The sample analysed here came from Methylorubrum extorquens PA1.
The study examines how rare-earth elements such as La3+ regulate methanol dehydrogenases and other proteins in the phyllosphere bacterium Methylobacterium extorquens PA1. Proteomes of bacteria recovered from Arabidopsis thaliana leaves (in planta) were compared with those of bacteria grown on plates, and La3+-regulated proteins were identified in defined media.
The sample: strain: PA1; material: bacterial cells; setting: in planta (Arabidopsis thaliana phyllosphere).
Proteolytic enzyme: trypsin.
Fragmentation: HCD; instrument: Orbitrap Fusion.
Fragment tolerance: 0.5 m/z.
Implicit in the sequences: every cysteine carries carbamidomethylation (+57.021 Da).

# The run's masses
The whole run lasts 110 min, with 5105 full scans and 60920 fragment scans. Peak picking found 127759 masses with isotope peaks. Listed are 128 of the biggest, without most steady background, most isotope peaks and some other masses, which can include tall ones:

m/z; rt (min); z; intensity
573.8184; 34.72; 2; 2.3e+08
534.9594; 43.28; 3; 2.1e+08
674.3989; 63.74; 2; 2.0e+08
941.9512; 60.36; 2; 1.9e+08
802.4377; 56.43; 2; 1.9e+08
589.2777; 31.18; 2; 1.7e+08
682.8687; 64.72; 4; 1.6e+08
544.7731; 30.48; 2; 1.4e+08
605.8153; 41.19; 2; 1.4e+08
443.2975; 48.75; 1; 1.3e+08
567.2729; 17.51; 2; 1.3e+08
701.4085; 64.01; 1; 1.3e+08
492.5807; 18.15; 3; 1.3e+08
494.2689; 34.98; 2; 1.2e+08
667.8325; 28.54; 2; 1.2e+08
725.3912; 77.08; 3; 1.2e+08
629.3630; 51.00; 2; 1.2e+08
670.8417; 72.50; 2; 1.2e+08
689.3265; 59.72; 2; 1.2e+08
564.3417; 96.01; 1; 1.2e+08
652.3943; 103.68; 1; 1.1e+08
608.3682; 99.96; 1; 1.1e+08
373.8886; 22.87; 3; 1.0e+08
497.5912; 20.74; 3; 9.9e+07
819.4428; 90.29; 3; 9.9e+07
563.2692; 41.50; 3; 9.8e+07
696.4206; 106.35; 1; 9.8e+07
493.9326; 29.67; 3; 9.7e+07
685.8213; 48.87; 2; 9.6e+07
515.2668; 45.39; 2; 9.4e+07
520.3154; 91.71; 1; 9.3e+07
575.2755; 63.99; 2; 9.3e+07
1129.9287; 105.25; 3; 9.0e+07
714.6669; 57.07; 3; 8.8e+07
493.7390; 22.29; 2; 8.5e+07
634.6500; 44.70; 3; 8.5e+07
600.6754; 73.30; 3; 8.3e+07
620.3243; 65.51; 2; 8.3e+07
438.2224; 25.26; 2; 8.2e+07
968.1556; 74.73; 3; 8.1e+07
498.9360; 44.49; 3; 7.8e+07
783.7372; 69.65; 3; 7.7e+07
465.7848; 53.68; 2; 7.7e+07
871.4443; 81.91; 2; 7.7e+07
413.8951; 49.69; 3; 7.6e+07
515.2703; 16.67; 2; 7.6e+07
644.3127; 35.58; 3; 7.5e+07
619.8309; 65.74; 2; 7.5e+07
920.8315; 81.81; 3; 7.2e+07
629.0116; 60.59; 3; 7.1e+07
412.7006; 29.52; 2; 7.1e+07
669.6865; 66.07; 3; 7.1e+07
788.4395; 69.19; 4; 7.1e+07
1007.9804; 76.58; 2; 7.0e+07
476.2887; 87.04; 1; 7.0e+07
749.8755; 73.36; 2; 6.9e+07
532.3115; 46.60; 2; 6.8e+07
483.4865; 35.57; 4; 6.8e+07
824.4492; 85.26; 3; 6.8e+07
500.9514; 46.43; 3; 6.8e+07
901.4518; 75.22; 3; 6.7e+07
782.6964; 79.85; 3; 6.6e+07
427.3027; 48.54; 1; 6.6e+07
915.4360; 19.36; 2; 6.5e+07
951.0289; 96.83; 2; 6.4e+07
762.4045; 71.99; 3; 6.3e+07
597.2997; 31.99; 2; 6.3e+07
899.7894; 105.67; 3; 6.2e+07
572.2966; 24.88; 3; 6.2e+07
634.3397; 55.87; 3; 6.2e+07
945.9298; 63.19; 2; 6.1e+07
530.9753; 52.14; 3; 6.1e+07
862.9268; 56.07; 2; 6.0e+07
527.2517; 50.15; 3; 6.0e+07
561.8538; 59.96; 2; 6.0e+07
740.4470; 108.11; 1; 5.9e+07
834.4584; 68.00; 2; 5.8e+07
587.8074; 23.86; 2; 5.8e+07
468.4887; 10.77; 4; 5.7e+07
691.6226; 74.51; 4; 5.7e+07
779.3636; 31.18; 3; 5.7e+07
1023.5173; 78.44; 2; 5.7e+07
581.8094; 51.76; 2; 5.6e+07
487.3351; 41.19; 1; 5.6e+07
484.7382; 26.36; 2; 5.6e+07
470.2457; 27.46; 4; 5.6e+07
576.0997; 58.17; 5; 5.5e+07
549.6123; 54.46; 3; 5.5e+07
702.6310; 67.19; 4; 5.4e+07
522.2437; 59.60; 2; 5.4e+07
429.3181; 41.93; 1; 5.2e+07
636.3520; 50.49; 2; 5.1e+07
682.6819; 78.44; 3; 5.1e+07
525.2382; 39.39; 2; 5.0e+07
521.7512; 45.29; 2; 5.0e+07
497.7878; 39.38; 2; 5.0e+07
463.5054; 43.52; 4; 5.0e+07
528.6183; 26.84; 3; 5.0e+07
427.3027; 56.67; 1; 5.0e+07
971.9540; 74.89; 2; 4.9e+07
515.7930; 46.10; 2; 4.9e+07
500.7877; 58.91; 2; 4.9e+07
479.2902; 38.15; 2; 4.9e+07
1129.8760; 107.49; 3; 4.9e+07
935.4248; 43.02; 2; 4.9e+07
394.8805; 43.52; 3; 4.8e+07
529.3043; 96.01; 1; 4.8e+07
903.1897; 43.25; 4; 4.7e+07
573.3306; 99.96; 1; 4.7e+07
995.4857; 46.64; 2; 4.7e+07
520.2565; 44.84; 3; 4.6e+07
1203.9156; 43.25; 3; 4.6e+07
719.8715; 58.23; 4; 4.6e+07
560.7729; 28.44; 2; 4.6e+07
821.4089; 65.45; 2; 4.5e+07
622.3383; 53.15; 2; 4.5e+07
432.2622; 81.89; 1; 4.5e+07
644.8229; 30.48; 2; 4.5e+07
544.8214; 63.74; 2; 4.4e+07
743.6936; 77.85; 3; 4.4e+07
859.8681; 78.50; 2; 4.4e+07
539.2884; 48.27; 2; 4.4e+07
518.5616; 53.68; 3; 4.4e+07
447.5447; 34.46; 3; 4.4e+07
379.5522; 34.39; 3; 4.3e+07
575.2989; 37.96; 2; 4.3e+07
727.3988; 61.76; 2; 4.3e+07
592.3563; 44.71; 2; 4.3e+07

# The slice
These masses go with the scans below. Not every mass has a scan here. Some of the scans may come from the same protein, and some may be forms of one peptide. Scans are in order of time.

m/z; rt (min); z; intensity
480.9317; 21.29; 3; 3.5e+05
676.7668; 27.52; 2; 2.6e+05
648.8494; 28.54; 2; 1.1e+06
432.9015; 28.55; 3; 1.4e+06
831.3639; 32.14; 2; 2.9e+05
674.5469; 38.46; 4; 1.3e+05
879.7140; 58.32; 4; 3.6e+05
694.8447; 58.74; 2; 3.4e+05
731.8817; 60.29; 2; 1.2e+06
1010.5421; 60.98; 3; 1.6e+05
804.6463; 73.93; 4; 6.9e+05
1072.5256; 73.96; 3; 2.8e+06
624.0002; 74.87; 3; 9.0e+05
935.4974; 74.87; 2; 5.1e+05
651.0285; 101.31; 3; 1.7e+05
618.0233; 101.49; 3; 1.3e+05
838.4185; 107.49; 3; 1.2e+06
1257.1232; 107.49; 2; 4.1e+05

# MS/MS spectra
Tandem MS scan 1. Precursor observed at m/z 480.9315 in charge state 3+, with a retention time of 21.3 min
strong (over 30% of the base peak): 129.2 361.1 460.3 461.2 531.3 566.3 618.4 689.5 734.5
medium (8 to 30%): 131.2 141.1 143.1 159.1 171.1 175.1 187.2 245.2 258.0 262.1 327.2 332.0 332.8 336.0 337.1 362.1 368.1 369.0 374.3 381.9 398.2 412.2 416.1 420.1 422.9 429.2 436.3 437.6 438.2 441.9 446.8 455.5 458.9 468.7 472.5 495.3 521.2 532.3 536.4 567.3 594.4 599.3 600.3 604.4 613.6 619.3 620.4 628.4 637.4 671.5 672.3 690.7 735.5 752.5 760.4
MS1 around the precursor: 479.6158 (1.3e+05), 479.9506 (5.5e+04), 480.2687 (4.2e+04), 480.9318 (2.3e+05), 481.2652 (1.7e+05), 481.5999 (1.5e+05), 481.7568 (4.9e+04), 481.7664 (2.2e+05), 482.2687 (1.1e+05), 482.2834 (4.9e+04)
Best match: ESAKPAPAASAVVSR
Match probability: 98%
Fragment ions: 175.1 y1; 262.1 y2; 361.1 y3; 362.1 y3 iso1; 398.2 b4-H2O; 412.2 b9 2+; 416.1 b4; 429.2 y9 2+; 460.3 y4; 461.2 y4 iso1; 495.3 b5-H2O; 531.3 y5; 532.3 y5 iso1; 566.3 b6-H2O; 618.4 y6; 619.3 y6 iso1; 689.5 y7; 690.7 y7 iso1; 760.4 y8

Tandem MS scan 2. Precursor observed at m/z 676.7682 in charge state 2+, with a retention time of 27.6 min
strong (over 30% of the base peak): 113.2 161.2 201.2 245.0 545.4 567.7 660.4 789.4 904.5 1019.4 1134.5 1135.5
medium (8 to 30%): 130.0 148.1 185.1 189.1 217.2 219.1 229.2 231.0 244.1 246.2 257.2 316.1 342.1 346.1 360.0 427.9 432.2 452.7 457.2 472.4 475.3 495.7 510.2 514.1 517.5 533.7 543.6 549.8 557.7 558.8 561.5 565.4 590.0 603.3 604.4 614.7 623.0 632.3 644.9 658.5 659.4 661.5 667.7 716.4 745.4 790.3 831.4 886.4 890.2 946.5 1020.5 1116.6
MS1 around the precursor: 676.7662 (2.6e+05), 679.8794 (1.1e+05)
Best match: GMSRIDEDDDEA
Match probability: 99%
Fragment ions: 161.2 a2; 189.1 b2; 201.2 y2-H2O; 219.1 y2; 316.1 y3-H2O; 432.2 b4; 545.4 b5; 567.7 b10 2+; 632.3 a6 or b11 2+; 660.4 b6; 661.5 b6 iso1; 667.7 precursor-H2O 2+; 789.4 b7; 790.3 b7 iso1; 886.4 b8-H2O; 904.5 b8; 1019.4 b9; 1020.5 b9 iso1; 1134.5 b10; 1135.5 b10 iso1

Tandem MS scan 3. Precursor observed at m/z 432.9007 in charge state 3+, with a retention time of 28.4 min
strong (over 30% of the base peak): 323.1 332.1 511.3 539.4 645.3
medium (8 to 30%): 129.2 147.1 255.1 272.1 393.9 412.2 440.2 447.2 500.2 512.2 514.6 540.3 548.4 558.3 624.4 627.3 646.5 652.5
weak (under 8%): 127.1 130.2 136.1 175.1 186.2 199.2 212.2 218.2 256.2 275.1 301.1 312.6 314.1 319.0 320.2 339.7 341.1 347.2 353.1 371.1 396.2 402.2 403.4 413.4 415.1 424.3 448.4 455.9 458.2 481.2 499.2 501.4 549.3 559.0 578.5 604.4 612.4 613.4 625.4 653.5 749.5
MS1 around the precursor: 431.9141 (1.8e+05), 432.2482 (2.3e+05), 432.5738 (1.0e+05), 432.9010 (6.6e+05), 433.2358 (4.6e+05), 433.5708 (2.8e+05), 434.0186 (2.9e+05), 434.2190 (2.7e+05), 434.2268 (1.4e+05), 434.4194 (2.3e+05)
Best match: DRPAVLPTDGGAK
Match probability: 99%
Fragment ions: 147.1 y1; 218.2 y2; 255.1 b2-NH3; 272.1 b2; 323.1 y7 2+; 332.1 y4; 341.1 a3; 412.2 a4; 440.2 b4; 447.2 y5; 448.4 y5 iso1; 511.3 a5 or b10 2+; 539.4 b5; 548.4 y6; 549.3 y6 iso1; 627.3 y7-H2O; 645.3 y7; 646.5 y7 iso1; 652.5 b6; 653.5 b6 iso1; 749.5 b7

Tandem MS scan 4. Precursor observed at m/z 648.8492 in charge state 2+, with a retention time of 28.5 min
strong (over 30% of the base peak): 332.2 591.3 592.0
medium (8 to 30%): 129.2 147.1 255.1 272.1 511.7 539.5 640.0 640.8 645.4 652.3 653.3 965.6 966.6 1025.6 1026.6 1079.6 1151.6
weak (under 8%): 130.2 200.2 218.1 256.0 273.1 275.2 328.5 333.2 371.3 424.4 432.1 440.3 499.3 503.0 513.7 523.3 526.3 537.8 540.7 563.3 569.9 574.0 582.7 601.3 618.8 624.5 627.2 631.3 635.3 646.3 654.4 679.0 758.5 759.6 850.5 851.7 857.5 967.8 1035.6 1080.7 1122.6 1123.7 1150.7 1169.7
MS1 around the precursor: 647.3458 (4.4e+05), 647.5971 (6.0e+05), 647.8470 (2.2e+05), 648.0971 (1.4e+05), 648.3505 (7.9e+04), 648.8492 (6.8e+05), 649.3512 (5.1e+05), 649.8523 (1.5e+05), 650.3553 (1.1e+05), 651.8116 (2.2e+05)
The same neutral mass as scan 3, at another charge and at about the same time. The peaks in common include scan 3's b2, b4, b5, y1, y2, y4 and y7.
Best match: DRPAVLPTDGGAK
Match probability: 99%
Fragment ions: 129.2 y1-H2O; 147.1 y1; 200.2 y2-H2O; 218.1 y2; 255.1 b2-NH3; 272.1 b2; 275.2 y3; 332.2 y4; 440.3 b4; 539.5 b5; 591.3 y12 2+; 635.3 b6-NH3; 640.0 precursor-H2O 2+; 645.4 y7; 646.3 y7 iso1; 758.5 y8; 850.5 b8; 851.7 b8 iso1; 857.5 y9; 965.6 b9; 1025.6 y11; 1079.6 b11; 1080.7 b11 iso1; 1122.6 a12; 1150.7 b12

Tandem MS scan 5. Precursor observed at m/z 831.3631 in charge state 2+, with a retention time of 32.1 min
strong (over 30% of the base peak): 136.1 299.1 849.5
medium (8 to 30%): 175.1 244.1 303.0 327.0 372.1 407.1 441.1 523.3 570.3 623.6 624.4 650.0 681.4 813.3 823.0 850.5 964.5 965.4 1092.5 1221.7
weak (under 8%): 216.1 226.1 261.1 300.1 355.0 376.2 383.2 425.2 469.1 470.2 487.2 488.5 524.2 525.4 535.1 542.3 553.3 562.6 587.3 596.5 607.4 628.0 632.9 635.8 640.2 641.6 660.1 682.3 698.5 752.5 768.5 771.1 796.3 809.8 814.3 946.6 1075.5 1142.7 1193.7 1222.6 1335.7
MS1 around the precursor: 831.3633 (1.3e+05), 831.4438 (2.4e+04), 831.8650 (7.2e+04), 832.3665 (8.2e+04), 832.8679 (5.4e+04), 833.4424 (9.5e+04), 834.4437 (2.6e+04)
Best match: YYNEQDPAGTGYQR
Match probability: 99%
Fragment ions: 175.1 y1; 299.1 a2; 303.0 y2; 327.0 b2; 425.2 y8 2+; 441.1 b3; 523.3 y4; 524.2 y4 iso1; 542.3 a4; 553.3 b4-NH3; 570.3 b4; 624.4 y5; 681.4 y6; 682.3 y6 iso1; 752.5 y7; 796.3 b6-NH3; 813.3 b6; 814.3 b6 iso1; 849.5 y8; 850.5 y8 iso1; 946.6 y9-H2O; 964.5 y9; 965.4 y9 iso1; 1075.5 y10-NH3; 1092.5 y10; 1221.7 y11; 1222.6 y11 iso1; 1335.7 y12

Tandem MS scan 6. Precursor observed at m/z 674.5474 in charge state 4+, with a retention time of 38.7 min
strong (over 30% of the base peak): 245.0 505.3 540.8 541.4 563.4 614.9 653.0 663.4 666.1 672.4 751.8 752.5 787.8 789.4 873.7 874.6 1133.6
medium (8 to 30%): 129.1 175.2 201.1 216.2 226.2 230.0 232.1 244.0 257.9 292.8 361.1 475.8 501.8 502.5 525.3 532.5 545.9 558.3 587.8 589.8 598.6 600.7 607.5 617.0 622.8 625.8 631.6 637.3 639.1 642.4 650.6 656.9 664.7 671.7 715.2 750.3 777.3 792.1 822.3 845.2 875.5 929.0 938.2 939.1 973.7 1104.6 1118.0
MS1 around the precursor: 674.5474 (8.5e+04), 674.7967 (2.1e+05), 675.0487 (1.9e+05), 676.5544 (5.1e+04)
Best match: ACTQCEAEGDACFDPERNPALKR
Match probability: 99%
Fragment ions: 175.2 y1; 232.1 b2; 292.8 y5 2+; 501.8 y12 3+; 540.8 y9 2+; 598.6 y10 2+; 625.8 y16 3+; 750.3 b6; 751.8 y12 2+; 787.8 y13 2+; 822.3 y21 3+; 845.2 y14 2+; 873.7 y15 2+; 938.2 y16 2+; 973.7 y17 2+; 1118.0 y19 2+

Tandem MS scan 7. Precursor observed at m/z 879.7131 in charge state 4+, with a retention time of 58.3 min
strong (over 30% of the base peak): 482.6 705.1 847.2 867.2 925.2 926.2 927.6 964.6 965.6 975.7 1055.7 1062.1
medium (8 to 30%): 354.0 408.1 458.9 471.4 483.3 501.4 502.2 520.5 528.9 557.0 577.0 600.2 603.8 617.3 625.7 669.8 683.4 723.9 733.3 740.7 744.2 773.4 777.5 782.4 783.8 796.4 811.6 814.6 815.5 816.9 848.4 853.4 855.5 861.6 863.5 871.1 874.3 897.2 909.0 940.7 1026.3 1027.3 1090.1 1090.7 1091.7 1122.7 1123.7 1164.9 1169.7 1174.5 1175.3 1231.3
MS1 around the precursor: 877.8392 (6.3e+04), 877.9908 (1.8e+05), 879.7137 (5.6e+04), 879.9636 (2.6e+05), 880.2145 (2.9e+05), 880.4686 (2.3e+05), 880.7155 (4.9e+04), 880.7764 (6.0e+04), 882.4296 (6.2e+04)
Best match: GSADRLTLIQGGPAGATTGVAAAATGQSAPAGGTVHAVR
Match probability: 99%
Fragment ions: 408.1 b8 2+; 557.0 b11 2+; 600.2 b6; 683.4 b7-H2O; 705.1 y15 2+; 796.4 y8; 811.6 y18 2+; 814.6 b8; 847.2 y19 2+; 925.2 y21 2+; 927.6 b9; 964.6 y10; 965.6 y10 iso1; 975.7 y22 2+; 1026.3 y23 2+; 1055.7 b10; 1090.1 y25 2+; 1122.7 y12; 1169.7 b12; 1174.5 y27 2+; 1231.3 y29 2+

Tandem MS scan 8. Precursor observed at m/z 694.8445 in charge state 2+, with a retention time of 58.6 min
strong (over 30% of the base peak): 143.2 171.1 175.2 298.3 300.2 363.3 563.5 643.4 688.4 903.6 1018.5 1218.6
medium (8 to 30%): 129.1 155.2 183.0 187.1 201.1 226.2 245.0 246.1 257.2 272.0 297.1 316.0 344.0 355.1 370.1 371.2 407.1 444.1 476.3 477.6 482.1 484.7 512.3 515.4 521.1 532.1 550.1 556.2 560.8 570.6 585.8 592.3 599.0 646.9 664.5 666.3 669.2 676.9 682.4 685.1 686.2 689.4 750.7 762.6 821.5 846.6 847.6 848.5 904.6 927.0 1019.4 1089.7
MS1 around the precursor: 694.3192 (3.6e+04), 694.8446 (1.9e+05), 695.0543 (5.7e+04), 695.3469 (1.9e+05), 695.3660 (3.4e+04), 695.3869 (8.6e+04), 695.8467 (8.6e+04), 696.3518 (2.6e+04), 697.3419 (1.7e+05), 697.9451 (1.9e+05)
Best match: AVEADGPWSLTSR
Match probability: 99%
Fragment ions: 143.2 a2; 171.1 b2; 175.2 y1; 300.2 b3; 363.3 y3; 476.3 y4; 563.5 y5; 686.2 precursor-H2O 2+; 846.6 y7; 903.6 y8; 904.6 y8 iso1; 1018.5 y9; 1019.4 y9 iso1; 1089.7 y10; 1218.6 y11

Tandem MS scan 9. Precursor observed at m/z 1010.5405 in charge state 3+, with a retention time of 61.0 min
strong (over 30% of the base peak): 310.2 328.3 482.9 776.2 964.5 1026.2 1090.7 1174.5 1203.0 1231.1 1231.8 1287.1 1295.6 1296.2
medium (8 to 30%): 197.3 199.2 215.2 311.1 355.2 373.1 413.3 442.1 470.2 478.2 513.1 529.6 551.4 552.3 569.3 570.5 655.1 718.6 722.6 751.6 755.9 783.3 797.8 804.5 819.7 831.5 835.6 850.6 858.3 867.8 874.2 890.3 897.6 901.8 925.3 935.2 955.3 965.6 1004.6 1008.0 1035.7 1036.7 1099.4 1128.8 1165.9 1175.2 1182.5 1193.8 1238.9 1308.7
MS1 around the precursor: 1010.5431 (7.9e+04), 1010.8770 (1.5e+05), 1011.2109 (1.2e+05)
Compared with scan 7, this peptide measures about 486.22 Da lighter. The peaks in common include scan 7's y10, y21 2+, y23 2+ and y29 2+. Moved by the same mass: scan 7's b8 to 328.3 (b3 here), b10 to 569.3 (b5 here).
Best match: LTLIQGGPAGATTGVAAAATGQSAPAGGTVHAVR
Match probability: 90%
Fragment ions: 215.2 b2; 310.2 b3-H2O; 328.3 b3; 413.3 a4; 482.9 y10 2+; 551.4 b5-H2O; 552.3 b5-NH3; 569.3 b5; 776.2 y17 2+ or b18 2+; 783.3 y27 3+; 901.8 y31 3+; 925.3 y21 2+; 964.5 y10; 965.6 y10 iso1; 1004.6 precursor-H2O 3+; 1026.2 y23 2+; 1035.7 y11; 1174.5 y27 2+ or b28 2+; 1203.0 y28 2+; 1231.1 y29 2+; 1238.9 b14; 1295.6 y30 2+

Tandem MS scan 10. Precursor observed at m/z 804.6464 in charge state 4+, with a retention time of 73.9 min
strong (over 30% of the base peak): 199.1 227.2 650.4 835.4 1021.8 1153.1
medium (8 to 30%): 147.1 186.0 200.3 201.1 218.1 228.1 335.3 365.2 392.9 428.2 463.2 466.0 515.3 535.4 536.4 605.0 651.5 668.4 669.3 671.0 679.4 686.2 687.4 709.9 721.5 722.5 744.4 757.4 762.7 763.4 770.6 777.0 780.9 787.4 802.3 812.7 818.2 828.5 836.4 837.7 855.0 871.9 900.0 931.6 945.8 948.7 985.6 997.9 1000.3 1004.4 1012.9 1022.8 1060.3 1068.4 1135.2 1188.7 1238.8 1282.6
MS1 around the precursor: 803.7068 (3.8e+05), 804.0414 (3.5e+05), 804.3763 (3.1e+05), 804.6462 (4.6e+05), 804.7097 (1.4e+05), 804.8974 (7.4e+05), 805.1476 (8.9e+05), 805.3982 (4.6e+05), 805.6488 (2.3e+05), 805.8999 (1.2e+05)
Best match: LLPTEVSTAPAAAEREEEEEDLNADAVFAK
Match probability: 99%
Fragment ions: 147.1 y1; 199.1 a2; 201.1 y2-NH3; 218.1 y2; 227.2 b2; 365.2 y3; 535.4 y5; 650.4 y6; 721.5 y7; 835.4 y8; 836.4 y8 iso1; 855.0 y15 2+; 1238.8 y23 2+; 1282.6 y24 2+

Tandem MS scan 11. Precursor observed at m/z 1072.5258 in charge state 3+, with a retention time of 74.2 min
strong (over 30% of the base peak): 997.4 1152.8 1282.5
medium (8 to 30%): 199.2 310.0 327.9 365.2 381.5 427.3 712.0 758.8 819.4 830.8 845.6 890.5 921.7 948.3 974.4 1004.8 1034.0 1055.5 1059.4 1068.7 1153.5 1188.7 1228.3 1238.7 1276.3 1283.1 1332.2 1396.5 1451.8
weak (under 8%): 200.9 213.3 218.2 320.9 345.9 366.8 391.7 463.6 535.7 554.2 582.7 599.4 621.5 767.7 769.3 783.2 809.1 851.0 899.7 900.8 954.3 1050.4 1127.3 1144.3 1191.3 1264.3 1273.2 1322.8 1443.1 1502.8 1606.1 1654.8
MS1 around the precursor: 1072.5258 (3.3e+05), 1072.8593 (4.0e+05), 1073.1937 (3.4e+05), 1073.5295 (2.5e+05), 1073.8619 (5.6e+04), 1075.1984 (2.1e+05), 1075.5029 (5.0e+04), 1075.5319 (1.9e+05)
Same neutral mass as scan 10, at another charge and at about the same time. Recurring here: that scan's y2, y3, y23 2+ and y24 2+.
Best match: LLPTEVSTAPAAAEREEEEEDLNADAVFAK
Match probability: 90%
Fragment ions: 199.2 a2; 218.2 y2; 365.2 y3; 554.2 b5; 948.3 b18 2+ or y9; 997.4 y17 2+ or y28 3+; 1059.4 y19-H2O 2+; 1152.8 y21 2+; 1191.3 b22 2+; 1238.7 y23 2+; 1273.2 y24-H2O 2+; 1282.5 y24 2+; 1322.8 y25-H2O 2+; 1396.5 y26 2+

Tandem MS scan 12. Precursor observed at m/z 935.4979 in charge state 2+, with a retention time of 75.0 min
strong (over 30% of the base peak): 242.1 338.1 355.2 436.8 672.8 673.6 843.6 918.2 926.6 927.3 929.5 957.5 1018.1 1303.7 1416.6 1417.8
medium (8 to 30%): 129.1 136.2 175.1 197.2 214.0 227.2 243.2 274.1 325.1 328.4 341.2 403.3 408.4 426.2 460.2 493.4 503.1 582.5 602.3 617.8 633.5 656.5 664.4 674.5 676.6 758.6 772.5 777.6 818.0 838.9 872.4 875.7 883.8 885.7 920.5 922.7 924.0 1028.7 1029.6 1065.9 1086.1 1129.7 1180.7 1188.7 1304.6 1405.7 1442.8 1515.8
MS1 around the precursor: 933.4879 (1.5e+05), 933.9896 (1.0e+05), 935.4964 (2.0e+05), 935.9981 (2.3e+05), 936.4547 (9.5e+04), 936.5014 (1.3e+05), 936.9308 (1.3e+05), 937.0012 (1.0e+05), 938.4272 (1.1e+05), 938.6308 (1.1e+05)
Best match: QLLVLDCANAVAAQEVR
Match probability: 99%
Fragment ions: 175.1 y1; 214.0 a2; 242.1 b2; 274.1 y2; 338.1 b3-NH3; 355.2 b3; 403.3 y3; 602.3 y5; 664.4 b6-H2O; 673.6 y6; 674.5 y6 iso1; 758.6 y14 2+; 772.5 y7; 843.6 y8; 926.6 precursor-H2O 2+; 927.3 precursor-NH3 2+; 957.5 y9; 1028.7 y10; 1180.7 b11-NH3; 1188.7 y11; 1303.7 y12; 1304.6 y12 iso1; 1416.6 y13; 1515.8 y14

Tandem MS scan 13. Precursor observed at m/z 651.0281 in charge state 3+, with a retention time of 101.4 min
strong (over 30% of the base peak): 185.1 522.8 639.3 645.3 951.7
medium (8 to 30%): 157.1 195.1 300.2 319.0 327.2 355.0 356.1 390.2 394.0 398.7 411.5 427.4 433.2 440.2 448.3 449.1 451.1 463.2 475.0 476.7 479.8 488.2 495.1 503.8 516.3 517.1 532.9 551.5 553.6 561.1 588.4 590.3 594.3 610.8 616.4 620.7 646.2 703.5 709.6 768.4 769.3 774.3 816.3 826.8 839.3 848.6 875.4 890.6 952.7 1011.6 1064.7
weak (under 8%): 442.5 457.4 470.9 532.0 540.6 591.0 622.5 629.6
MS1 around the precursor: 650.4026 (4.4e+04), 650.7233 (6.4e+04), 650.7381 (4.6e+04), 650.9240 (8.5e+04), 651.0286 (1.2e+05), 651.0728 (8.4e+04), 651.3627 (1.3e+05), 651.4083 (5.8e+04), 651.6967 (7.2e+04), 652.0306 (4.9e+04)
Best match: LADPTFELLPFLGFSKR
Match probability: 99%
Fragment ions: 157.1 a2 or y1-H2O; 185.1 b2; 300.2 b3; 390.2 y3; 476.7 y8 2+; 532.9 y9 2+; 551.5 y14 3+; 594.3 y5; 774.3 b7; 826.8 y14 2+; 951.7 y8; 952.7 y8 iso1; 1064.7 y9

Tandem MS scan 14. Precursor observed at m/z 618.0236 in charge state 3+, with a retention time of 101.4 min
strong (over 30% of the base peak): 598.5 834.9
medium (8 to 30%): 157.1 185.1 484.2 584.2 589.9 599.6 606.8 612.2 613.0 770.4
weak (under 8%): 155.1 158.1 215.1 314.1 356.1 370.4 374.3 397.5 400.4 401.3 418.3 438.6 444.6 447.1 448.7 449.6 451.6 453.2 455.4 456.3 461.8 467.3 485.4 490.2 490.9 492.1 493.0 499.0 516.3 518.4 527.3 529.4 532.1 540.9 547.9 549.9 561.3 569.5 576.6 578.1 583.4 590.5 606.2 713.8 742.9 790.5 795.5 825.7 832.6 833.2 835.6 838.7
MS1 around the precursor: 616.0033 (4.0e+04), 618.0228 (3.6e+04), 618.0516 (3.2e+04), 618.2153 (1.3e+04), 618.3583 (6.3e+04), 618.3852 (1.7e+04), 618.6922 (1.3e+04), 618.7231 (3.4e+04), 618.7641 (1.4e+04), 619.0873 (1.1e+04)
Best match: AIELDDPRVTLLDLLR
Match probability: 99%
Fragment ions: 157.1 a2 or y1-H2O; 185.1 b2; 314.1 b3; 401.3 y3; 516.3 y4; 598.5 y10 2+; 770.4 y13 2+; 834.9 y14 2+

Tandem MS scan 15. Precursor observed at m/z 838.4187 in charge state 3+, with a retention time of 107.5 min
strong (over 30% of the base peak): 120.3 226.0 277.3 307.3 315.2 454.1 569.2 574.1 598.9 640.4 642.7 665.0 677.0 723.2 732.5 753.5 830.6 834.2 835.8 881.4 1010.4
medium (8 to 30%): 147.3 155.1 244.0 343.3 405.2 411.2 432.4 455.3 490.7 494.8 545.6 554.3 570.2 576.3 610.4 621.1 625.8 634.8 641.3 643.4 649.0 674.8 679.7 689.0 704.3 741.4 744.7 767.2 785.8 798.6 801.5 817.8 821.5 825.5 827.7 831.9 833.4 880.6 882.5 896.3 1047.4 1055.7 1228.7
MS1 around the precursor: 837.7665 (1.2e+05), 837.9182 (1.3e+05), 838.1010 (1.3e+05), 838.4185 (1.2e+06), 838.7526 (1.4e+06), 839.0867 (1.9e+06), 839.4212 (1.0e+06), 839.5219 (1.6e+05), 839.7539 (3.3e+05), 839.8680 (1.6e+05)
Best match: ATAVWLVENTSLAFEQIADFCK
Match probability: 99%
Fragment ions: 120.3 imm. F; 147.3 y1; 155.1 b2-H2O; 244.0 b3; 307.3 y2; 343.3 b4; 454.1 y3; 569.2 y4; 570.2 y4 iso1; 640.4 y5; 641.3 y5 iso1; 643.4 b12 2+; 741.4 b7; 753.5 y6; 881.4 y7; 882.5 y7 iso1; 1010.4 y8; 1228.7 y10

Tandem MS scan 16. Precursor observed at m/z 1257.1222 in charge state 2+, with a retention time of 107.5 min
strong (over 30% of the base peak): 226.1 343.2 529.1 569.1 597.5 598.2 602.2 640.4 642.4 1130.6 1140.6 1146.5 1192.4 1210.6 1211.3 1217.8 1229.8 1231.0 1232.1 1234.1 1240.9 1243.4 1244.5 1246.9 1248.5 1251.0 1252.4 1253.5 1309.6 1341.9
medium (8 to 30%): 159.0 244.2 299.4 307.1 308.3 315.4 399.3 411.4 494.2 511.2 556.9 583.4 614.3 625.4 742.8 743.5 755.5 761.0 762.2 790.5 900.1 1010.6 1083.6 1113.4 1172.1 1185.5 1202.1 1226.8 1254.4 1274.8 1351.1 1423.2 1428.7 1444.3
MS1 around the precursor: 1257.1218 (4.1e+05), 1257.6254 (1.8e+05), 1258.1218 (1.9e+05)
Same neutral mass as scan 15, at another charge and at about the same time. The peaks in common include that scan's b3, b4, y2, y4, y5 and y8.
Best match: ATAVWLVENTSLAFEQIADFCK
Match probability: 90%
Fragment ions: 159.0 imm. W; 226.1 b3-H2O; 244.2 b3; 307.1 y2; 343.2 b4; 511.2 b5-H2O; 529.1 b5; 569.1 y4; 614.3 a6; 640.4 y5; 642.4 b6; 1010.6 y8; 1248.5 precursor-H2O 2+; 1341.9 y11; 1428.7 y12

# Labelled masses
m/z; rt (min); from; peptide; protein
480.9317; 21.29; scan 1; ESAKPAPAASAVVSR; a variant or close relative of Vitamin B12-dependent ribonucleotide reductase (B7KQ83)
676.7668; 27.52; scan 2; GMSRIDEDDDEA; Cytoplasmic protein (A0A1S1P308)
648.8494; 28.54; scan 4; DRPAVLPTDGGAK; Cytoplasmic protein (A0A1S1P308)
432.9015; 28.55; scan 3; DRPAVLPTDGGAK; Cytoplasmic protein (A0A1S1P308)
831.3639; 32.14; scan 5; YYNEQDPAGTGYQR; Uncharacterized protein (A0AAX3WF49)
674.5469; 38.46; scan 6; ACTQCEAEGDACFDPERNPALKR; Vitamin B12-dependent ribonucleotide reductase (B7KQ83)
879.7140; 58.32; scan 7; GSADRLTLIQGGPAGATTGVAAAATGQSAPAGGTVHAVR; Vitamin B12-dependent ribonucleotide reductase (B7KQ83)
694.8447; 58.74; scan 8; AVEADGPWSLTSR; Vitamin B12-dependent ribonucleotide reductase (B7KQ83)
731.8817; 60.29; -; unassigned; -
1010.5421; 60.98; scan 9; LTLIQGGPAGATTGVAAAATGQSAPAGGTVHAVR; Vitamin B12-dependent ribonucleotide reductase (B7KQ83)
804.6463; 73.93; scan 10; LLPTEVSTAPAAAEREEEEEDLNADAVFAK; Cytoplasmic protein (A0A1S1P308)
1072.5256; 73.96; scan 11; LLPTEVSTAPAAAEREEEEEDLNADAVFAK; Cytoplasmic protein (A0A1S1P308)
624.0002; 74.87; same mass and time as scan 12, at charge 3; QLLVLDCANAVAAQEVR; Uncharacterized protein (A0AAX3WF49)
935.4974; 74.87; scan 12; QLLVLDCANAVAAQEVR; Uncharacterized protein (A0AAX3WF49)
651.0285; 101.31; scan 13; LADPTFELLPFLGFSKR; Vitamin B12-dependent ribonucleotide reductase (B7KQ83)
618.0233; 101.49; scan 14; AIELDDPRVTLLDLLR; (2Fe-2S)-binding protein (A0AAX3W966)
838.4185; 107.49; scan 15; ATAVWLVENTSLAFEQIADFCK; Cytoplasmic protein (A0A1S1P308)
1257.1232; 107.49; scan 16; ATAVWLVENTSLAFEQIADFCK; Cytoplasmic protein (A0A1S1P308)

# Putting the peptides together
- Scans 1, 6, 7, 8, 9 and 13: 6 peptides of Vitamin B12-dependent ribonucleotide reductase (Mchl_1231, B7KQ83, Methylorubrum extorquens) or of its close relatives.
- Scans 2, 3, 4, 10, 11, 15 and 16: 4 peptides of Cytoplasmic protein (BK022_14780, A0A1S1P308, Methylorubrum extorquens). These scans cover residues 10-31, 176-218 and 221-232 of its 232 residues.
- Scans 5 and 12: 2 peptides of Uncharacterized protein (KEC54_00220, A0AAX3WF49, Methylorubrum extorquens). These scans cover residues 96-112 and 126-139 of its 142 residues.